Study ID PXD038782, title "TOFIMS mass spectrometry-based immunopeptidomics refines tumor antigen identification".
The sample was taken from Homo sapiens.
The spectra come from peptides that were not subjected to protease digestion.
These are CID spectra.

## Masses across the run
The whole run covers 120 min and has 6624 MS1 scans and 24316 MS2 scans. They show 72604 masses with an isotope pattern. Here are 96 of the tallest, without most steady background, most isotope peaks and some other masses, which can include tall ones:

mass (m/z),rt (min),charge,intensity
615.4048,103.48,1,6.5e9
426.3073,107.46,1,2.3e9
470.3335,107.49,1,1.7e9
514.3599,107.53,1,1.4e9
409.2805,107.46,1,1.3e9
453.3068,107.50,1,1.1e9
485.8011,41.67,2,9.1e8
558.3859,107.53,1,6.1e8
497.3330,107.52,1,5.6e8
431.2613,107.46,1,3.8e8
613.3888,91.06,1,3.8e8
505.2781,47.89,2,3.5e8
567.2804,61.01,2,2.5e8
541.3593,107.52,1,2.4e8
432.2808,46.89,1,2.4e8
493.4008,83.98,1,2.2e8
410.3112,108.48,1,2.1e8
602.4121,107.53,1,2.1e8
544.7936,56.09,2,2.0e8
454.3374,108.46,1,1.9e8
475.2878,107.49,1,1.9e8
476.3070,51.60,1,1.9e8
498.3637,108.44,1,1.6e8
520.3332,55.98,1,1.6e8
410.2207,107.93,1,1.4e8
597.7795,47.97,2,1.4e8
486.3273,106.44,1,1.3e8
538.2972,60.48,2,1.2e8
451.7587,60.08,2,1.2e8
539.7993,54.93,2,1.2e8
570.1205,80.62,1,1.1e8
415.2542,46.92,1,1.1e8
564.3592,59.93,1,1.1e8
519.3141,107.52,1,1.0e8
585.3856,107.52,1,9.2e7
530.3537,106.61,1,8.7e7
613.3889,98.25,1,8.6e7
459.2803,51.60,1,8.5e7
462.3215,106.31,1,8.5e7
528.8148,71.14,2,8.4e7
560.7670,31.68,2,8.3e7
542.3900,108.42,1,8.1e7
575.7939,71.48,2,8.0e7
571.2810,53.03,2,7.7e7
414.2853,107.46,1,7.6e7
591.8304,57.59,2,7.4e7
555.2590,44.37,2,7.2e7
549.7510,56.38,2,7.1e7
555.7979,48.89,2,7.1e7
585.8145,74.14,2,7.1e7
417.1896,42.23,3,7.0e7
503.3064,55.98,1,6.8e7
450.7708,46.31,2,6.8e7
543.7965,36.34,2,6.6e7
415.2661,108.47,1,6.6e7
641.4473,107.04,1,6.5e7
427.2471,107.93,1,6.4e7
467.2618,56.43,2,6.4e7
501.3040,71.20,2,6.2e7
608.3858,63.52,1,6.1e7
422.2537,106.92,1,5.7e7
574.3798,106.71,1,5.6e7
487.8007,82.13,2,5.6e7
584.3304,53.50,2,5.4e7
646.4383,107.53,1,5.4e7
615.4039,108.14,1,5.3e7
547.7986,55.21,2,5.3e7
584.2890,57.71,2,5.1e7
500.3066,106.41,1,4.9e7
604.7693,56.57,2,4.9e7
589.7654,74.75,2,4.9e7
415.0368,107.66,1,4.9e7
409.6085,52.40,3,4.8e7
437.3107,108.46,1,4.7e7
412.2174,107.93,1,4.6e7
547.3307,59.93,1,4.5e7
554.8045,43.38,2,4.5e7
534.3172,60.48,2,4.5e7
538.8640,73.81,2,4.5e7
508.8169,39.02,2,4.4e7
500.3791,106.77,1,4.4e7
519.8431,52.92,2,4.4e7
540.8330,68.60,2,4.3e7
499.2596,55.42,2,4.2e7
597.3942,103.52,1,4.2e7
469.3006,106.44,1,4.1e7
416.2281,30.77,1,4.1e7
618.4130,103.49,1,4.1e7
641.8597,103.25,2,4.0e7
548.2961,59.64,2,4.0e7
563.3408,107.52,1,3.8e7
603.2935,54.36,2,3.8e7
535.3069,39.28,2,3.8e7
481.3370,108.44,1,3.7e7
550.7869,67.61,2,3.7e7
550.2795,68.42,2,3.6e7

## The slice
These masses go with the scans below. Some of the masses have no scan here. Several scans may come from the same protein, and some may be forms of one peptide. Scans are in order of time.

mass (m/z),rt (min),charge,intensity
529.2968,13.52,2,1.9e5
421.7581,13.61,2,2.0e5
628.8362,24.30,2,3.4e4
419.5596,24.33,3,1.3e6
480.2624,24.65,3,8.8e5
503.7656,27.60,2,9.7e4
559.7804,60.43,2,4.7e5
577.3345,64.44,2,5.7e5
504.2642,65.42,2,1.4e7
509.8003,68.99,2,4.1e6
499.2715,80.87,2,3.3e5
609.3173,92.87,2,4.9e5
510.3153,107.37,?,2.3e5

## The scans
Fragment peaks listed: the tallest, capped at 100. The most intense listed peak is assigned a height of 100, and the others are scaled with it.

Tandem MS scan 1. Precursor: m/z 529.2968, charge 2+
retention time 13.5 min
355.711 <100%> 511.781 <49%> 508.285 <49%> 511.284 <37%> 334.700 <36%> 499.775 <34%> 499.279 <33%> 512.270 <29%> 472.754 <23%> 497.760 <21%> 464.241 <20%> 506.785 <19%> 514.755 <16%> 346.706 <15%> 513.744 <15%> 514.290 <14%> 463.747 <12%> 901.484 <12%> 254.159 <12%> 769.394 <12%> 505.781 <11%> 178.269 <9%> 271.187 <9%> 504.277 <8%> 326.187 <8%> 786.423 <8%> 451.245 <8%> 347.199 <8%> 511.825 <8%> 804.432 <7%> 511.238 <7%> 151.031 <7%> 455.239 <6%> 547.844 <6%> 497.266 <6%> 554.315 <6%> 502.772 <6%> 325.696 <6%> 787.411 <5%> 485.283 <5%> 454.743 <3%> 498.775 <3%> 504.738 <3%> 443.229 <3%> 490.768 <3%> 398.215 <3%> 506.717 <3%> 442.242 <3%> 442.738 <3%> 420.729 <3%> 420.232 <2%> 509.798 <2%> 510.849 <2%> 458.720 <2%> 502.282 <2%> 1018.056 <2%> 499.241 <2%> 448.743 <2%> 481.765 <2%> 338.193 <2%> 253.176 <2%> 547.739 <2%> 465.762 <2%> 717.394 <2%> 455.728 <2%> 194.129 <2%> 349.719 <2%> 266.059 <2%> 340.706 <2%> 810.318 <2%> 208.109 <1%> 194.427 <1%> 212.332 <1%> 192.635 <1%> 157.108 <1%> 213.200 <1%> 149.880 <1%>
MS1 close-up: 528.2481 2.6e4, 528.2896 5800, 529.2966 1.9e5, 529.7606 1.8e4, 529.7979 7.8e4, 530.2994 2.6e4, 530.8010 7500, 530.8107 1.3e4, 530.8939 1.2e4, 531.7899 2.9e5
Peak assignments: 504.277 is y4; 717.394 is y6; 804.432 is y7; 901.484 is y8; 451.245 is y8^2; 254.159 is b2; 398.215 is b4; 554.315 is b5; 355.711 is b6^2; 420.232 is b7^2; 463.747 is b8^2; 786.423 is y7-H2O; 787.411 is y7-NH3; 442.242 is y8-H2O^2; 346.706 is b6-H2O^2; 347.199 is b6-NH3^2; 454.743 is b8-H2O^2; 455.239 is b8-NH3^2
Candidate peptides:
* RPSGRRESL: high

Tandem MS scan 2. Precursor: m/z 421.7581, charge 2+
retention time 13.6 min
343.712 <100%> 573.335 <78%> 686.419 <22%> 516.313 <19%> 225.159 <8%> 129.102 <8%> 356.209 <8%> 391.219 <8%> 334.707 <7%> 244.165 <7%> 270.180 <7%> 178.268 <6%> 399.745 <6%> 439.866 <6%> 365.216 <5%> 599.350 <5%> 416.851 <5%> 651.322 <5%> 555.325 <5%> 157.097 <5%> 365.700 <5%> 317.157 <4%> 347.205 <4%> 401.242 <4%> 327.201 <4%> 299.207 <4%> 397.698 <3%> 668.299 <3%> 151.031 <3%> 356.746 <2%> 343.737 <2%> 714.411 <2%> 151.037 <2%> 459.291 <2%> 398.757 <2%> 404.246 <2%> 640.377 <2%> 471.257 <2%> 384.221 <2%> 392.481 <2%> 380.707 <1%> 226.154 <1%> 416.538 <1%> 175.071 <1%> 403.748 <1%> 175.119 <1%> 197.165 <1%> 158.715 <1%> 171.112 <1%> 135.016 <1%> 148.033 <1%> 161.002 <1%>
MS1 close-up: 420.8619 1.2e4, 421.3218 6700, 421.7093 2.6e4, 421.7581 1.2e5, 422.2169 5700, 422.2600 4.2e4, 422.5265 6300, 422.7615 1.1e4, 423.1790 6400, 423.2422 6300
Peak assignments: 244.165 is y2; 459.291 is y4; 516.313 is y5; 573.335 is y6; 686.419 is y7; 343.712 is y7^2; 157.097 is b2; 270.180 is b3; 327.201 is b4; 384.221 is b5; 471.257 is b6; 599.350 is b7; 226.154 is y2-H2O; 555.325 is y6-H2O; 334.707 is y7-H2O^2; 129.102 is a2; 299.207 is a4; 171.112 is int IG
Candidate peptides:
* GVIGGSKPK: high

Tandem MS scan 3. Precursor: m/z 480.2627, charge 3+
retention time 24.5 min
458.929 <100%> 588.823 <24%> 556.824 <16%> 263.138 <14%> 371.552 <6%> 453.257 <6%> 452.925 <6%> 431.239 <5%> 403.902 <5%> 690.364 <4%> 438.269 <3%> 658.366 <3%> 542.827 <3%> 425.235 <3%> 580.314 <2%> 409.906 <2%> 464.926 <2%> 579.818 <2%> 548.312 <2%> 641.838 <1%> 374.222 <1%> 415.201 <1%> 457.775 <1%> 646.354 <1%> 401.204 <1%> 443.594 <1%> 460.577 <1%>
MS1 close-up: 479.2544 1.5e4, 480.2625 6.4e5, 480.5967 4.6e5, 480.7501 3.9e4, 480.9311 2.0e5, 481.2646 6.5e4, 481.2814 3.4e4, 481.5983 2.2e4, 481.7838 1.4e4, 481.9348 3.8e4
Peak assignments: 263.138 is y2; 415.201 is y7^2; 641.838 is y11^2; 374.222 is b6^2; 438.269 is b7^2; 588.823 is b10^2; 457.775 is b8-H2O^2; 579.818 is b10-H2O^2; 580.314 is b10-NH3^2; 458.929 is parent-CH4SO^3
Candidate peptides:
* RPRLSHKGPM[Oxidation]PF: fairly high

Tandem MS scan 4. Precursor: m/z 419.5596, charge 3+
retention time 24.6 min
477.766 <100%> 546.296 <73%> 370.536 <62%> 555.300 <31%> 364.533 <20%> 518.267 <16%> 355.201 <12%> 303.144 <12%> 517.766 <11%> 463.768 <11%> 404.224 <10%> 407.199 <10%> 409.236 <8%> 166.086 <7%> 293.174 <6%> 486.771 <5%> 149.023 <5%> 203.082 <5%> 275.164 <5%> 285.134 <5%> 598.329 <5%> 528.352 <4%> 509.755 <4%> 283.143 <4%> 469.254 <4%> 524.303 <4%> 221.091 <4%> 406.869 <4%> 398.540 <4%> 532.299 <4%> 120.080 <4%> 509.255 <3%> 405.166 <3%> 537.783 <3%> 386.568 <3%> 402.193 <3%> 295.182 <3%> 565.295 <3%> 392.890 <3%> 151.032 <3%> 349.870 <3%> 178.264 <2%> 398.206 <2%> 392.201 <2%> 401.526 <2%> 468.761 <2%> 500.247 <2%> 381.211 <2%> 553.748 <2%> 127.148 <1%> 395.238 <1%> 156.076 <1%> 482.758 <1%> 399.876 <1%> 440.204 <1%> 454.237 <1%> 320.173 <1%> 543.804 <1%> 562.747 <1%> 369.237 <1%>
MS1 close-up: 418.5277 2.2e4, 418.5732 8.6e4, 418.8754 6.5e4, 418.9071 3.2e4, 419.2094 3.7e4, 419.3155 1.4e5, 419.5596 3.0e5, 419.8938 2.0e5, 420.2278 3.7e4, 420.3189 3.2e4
Peak assignments: 166.086 is y1; 303.144 is y2; 440.204 is y3; 469.254 is y7^2; 320.173 is b2; 295.182 is b4^2; 409.236 is b6^2; 477.766 is b7^2; 546.296 is b8^2; 285.134 is y2-H2O; 468.761 is b7-H2O^2; 537.783 is b8-NH3^2; 120.080 is imm. F
Candidate peptides:
* RYLRVEHHF: high

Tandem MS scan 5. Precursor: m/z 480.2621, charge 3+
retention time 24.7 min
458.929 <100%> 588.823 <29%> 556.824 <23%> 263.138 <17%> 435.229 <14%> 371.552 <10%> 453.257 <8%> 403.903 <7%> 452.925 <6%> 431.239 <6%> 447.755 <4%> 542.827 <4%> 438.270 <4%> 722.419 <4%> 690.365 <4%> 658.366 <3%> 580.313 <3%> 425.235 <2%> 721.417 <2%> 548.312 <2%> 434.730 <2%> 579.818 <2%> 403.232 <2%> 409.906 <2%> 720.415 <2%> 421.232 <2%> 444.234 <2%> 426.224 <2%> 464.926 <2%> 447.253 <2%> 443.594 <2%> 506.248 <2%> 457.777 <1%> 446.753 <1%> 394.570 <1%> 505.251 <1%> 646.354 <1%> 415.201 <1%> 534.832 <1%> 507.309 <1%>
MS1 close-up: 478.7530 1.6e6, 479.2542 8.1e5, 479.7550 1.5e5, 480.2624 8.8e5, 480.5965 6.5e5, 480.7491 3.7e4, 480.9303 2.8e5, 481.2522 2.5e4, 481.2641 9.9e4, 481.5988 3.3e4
Same precursor as scan 3 and at about the same time. The peaks in common include that scan's b7^2, b10^2, y2 and y7^2.
Peak assignments: 263.138 is y2; 415.201 is y7^2; 438.270 is b7^2; 588.823 is b10^2; 506.248 is y9-H2O^2; 457.777 is b8-H2O^2; 579.818 is b10-H2O^2; 580.313 is b10-NH3^2; 458.929 is parent-CH4SO^3
Candidate peptides:
* RPRLSHKGPM[Oxidation]PF: fairly high

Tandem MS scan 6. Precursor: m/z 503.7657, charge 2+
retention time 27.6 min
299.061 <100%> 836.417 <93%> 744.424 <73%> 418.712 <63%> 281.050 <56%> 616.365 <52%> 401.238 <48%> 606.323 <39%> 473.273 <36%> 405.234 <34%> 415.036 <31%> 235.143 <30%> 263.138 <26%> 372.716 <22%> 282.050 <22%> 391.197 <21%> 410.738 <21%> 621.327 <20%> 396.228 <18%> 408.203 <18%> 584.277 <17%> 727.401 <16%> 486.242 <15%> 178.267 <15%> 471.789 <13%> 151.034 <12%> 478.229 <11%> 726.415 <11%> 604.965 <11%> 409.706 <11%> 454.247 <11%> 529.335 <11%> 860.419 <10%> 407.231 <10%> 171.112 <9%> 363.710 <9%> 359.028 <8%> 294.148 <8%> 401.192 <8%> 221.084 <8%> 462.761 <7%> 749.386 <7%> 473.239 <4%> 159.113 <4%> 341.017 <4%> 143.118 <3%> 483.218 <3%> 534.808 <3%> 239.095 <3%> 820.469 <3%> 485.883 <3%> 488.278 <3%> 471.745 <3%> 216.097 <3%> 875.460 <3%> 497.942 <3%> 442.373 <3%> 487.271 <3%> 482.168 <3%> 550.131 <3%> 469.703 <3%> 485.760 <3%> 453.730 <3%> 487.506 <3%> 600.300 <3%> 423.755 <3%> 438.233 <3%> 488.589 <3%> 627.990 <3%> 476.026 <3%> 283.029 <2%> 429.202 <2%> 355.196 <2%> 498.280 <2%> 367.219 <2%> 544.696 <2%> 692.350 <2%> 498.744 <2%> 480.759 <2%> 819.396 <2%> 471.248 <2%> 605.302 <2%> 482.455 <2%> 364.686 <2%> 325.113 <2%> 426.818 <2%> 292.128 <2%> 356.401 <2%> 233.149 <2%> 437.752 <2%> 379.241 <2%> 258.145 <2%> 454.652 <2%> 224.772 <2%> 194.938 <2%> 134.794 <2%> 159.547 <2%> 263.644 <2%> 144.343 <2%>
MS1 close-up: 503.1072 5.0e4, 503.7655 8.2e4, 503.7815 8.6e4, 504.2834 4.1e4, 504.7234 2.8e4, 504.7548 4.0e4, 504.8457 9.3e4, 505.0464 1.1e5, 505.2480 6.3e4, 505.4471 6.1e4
Peak assignments: 294.148 is y2; 407.231 is y3; 621.327 is y5; 749.386 is y6; 836.417 is y7; 418.712 is y7^2; 171.112 is b2; 258.145 is b3; 600.300 is b6; 860.419 is b8; 819.396 is y7-NH3; 409.706 is y7-H2O^2; 483.218 is b5-H2O; 143.118 is a2
Candidate peptides:
* AVSQDVLM[Oxidation]K: high

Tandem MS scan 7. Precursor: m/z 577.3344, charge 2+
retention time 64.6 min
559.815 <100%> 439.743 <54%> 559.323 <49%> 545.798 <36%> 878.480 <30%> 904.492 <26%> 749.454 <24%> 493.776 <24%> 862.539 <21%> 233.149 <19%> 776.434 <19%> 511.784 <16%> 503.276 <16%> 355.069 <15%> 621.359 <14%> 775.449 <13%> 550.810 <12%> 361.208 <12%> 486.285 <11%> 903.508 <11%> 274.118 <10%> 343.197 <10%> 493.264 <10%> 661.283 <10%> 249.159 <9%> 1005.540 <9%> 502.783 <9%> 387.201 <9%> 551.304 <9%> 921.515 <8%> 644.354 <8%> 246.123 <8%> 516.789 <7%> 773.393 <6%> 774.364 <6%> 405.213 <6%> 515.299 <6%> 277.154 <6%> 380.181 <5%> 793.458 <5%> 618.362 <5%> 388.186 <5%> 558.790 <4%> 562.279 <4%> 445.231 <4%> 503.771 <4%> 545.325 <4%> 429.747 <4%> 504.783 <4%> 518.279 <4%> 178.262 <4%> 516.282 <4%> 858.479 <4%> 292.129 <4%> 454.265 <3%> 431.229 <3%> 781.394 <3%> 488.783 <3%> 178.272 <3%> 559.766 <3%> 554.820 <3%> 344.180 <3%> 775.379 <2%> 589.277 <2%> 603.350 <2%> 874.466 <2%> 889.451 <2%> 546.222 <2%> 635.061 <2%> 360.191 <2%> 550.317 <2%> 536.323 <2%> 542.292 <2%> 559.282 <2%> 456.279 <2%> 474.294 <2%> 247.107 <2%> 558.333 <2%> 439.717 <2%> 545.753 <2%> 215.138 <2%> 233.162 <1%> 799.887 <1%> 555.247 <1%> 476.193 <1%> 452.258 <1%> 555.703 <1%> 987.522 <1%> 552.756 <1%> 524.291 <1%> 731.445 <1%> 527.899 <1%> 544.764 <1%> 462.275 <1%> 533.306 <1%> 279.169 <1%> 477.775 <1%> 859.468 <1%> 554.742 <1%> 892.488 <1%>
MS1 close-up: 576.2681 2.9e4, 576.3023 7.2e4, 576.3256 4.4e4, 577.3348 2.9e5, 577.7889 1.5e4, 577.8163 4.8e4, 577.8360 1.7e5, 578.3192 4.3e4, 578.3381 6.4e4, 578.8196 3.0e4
Peak assignments: 233.149 is y2; 361.208 is y3; 474.294 is y4; 621.359 is y5; 749.454 is y6; 862.539 is y7; 292.129 is b2; 405.213 is b3; 533.306 is b4; 793.458 is b6; 921.515 is b7; 511.784 is b8^2; 215.138 is y2-H2O; 343.197 is y3-H2O; 344.180 is y3-NH3; 456.279 is y4-H2O; 603.350 is y5-H2O; 731.445 is y6-H2O; 274.118 is b2-H2O; 387.201 is b3-H2O; 388.186 is b3-NH3; 515.299 is b4-H2O; 516.282 is b4-NH3; 775.449 is b6-H2O; 776.434 is b6-NH3; 903.508 is b7-H2O; 904.492 is b7-NH3; 452.258 is b7-H2O^2; 1005.540 is b8-NH3; 502.783 is b8-H2O^2; 503.276 is b8-NH3^2
Candidate peptides:
* QYIKFLQTI: high

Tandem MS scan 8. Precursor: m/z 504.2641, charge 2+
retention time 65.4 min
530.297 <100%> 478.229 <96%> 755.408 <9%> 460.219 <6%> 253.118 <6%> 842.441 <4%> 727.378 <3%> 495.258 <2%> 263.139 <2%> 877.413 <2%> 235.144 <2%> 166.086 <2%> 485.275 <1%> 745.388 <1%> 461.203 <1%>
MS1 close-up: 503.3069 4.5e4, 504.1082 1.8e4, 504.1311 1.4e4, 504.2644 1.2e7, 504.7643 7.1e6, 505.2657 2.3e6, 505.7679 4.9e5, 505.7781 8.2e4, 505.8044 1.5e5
Peak assignments: 166.086 is y1; 253.118 is y2; 478.229 is y4; 745.388 is y7; 263.139 is b2; 530.297 is b5; 755.408 is b7; 842.441 is b8; 460.219 is y4-H2O; 461.203 is y4-NH3; 727.378 is y7-H2O; 235.144 is a2; 495.258 is parent-H2O^2
Candidate peptides:
* VYGPLPQSF: high

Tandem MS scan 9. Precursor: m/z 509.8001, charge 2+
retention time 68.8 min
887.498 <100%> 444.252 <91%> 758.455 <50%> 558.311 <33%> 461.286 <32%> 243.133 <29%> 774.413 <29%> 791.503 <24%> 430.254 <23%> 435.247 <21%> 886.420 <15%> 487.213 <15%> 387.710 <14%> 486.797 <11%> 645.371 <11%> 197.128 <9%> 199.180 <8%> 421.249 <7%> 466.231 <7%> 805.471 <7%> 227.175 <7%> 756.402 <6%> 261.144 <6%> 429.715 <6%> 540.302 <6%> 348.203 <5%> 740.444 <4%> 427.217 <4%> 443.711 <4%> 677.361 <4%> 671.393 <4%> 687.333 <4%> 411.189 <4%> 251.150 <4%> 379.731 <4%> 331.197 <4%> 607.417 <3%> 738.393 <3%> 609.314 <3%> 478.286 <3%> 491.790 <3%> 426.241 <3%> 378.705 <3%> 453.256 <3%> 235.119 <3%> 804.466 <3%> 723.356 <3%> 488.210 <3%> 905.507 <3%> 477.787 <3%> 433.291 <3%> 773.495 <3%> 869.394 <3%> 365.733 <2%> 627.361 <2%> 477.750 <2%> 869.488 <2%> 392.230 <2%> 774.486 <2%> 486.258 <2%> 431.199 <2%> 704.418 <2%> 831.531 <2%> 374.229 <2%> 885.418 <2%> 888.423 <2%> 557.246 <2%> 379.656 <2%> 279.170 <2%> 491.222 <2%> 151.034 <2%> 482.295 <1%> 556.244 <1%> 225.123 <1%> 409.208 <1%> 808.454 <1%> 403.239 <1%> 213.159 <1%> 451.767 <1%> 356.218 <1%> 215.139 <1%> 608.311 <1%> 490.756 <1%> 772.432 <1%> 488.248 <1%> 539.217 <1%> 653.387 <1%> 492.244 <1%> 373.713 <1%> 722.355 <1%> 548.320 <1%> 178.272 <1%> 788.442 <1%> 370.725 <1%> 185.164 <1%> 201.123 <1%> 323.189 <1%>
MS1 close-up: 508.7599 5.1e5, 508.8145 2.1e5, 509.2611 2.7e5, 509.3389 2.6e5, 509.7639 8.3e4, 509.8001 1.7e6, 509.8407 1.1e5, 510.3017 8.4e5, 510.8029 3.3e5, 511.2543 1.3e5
Peak assignments: 261.144 is y2; 374.229 is y3; 558.311 is y5; 671.393 is y6; 808.454 is y7; 905.507 is y8; 453.256 is y8^2; 348.203 is b3; 461.286 is b4; 645.371 is b6; 323.189 is b6^2; 758.455 is b7; 379.731 is b7^2; 887.498 is b8; 444.252 is b8^2; 243.133 is y2-H2O; 356.218 is y3-H2O; 540.302 is y5-H2O; 653.387 is y6-H2O; 627.361 is b6-H2O; 740.444 is b7-H2O; 370.725 is b7-H2O^2; 869.488 is b8-H2O; 435.247 is b8-H2O^2; 433.291 is a4; 201.123 is int SL; 235.119 is int PH; 251.150 is int HL; 427.217 is int PSLE
Candidate peptides:
* LPHLPSLEI: high
Further peaks fit a co-eluting peptide: LAYIM[Oxidation]NYI (2+), giving 409.208 is y3; 556.244 is y4; 608.311 is b5; 722.355 is b6; 885.418 is b7

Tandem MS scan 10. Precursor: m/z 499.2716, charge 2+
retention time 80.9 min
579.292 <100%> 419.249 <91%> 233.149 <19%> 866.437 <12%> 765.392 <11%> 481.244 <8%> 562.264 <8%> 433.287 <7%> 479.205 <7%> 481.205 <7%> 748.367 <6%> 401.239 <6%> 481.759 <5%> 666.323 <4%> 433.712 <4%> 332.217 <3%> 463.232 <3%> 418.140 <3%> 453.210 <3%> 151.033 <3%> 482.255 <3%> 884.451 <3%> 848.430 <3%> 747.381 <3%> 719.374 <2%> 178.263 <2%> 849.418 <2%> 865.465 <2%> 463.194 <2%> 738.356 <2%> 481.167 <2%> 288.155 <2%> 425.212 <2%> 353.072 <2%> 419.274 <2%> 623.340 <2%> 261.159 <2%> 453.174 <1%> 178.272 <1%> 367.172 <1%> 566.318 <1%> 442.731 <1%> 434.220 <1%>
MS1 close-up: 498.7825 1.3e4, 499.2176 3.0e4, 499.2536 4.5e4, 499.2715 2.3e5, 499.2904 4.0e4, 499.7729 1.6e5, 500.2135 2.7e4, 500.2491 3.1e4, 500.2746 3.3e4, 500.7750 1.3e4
Peak assignments: 233.149 is y2; 332.217 is y3; 419.249 is y4; 566.318 is y5; 623.340 is y6; 884.451 is y8; 261.159 is b2; 579.292 is b5; 666.323 is b6; 765.392 is b7; 866.437 is b8; 401.239 is y4-H2O; 719.374 is y7-H2O; 562.264 is b5-NH3; 747.381 is b7-H2O; 748.367 is b7-NH3; 848.430 is b8-H2O; 849.418 is b8-NH3; 288.155 is int SVT
Candidate peptides:
* IFNGFSVTL: high

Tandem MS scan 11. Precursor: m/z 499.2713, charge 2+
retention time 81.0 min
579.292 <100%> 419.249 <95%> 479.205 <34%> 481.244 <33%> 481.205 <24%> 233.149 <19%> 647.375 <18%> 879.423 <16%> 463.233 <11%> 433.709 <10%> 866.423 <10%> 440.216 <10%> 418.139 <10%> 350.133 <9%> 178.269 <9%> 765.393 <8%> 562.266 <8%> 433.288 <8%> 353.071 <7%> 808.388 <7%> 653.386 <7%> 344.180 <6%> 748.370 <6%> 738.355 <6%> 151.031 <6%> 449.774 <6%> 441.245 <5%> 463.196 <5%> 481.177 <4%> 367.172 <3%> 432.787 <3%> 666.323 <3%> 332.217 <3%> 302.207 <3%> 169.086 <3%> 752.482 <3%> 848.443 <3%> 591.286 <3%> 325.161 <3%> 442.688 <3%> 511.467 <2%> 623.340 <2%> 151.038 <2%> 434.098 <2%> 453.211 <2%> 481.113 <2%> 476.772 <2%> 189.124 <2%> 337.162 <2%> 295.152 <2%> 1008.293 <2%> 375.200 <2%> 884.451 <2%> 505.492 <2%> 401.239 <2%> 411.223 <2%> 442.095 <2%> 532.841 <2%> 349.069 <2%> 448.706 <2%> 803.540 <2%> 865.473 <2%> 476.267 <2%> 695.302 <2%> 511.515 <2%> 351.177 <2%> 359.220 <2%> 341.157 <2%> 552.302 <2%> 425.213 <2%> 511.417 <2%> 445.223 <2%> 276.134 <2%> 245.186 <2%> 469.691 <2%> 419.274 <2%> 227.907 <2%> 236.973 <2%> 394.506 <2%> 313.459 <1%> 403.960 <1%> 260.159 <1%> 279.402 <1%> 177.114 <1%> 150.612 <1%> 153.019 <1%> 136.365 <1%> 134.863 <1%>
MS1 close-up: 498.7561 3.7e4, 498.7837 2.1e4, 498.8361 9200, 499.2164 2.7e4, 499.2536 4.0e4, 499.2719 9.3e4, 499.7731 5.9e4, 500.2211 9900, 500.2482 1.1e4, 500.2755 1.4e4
Same precursor as scan 10 and at about the same time. Recurring here: that scan's b5, b6, b7, y2, y3, y4, y6 and y8.
Peak assignments: 233.149 is y2; 332.217 is y3; 419.249 is y4; 623.340 is y6; 884.451 is y8; 375.200 is b3; 579.292 is b5; 666.323 is b6; 765.393 is b7; 401.239 is y4-H2O; 562.266 is b5-NH3; 748.370 is b7-NH3
Candidate peptides:
* IFNGFSVTL: high
Further peaks fit a co-eluting peptide: DAYPTFLAV (2+), giving 189.124 is y2; 302.207 is y3; 350.133 is b3; 647.375 is y6; 695.302 is b6; 808.388 is b7; 879.423 is b8

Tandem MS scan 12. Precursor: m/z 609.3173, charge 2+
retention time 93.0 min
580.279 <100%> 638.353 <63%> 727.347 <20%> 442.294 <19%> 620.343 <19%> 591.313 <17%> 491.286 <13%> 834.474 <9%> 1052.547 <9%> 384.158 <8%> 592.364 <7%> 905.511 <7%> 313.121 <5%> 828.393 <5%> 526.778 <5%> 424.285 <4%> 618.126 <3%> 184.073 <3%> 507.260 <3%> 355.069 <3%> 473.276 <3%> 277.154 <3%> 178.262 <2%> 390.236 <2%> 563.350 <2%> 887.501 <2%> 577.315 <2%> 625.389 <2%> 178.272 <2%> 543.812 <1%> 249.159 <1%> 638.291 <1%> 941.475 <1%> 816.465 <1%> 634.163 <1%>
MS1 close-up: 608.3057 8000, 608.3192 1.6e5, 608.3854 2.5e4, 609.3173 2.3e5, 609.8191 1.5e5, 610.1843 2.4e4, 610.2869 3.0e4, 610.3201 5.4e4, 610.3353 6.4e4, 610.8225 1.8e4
Peak assignments: 313.121 is y2; 384.158 is y3; 580.279 is y5; 727.347 is y6; 828.393 is y7; 941.475 is y8; 277.154 is b2; 390.236 is b3; 491.286 is b4; 638.353 is b5; 834.474 is b7; 905.511 is b8; 1052.547 is b9; 473.276 is b4-H2O; 620.343 is b5-H2O; 816.465 is b7-H2O; 887.501 is b8-H2O; 249.159 is a2; 577.315 is parent-CH4SO^2
Candidate peptides:
* IYLTFPVAM[Oxidation]F: high

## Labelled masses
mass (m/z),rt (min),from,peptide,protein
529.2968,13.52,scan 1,RPSGRRESL,ITPR1
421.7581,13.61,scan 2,GVIGGSKPK,PAX8 (or a close relative)
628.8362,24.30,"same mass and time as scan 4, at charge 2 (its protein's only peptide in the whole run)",RYLRVEHHF,ACACB (rests on one peptide)
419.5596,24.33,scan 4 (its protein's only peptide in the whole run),RYLRVEHHF,ACACB (rests on one peptide)
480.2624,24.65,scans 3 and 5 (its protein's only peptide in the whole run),RPRLSHKGPM[Oxidation]PF,APLN (rests on one peptide)
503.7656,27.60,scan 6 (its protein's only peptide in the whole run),AVSQDVLM[Oxidation]K,IPO13 (rests on one peptide)
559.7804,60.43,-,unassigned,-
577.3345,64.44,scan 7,QYIKFLQTI,ITPR1
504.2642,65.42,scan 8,VYGPLPQSF,COX4I1
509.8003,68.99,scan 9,LPHLPSLEI,XRN2
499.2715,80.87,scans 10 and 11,IFNGFSVTL,SLC25A3
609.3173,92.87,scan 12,IYLTFPVAM[Oxidation]F,PET100
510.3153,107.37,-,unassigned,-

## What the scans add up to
- Scans 1 and 7: 2 peptides of Inositol 1,4,5-trisphosphate-gated calcium channel ITPR1 (ITPR1, Q14643). These scans cover residues 1317-1325 and 1757-1765 of its 2758 residues.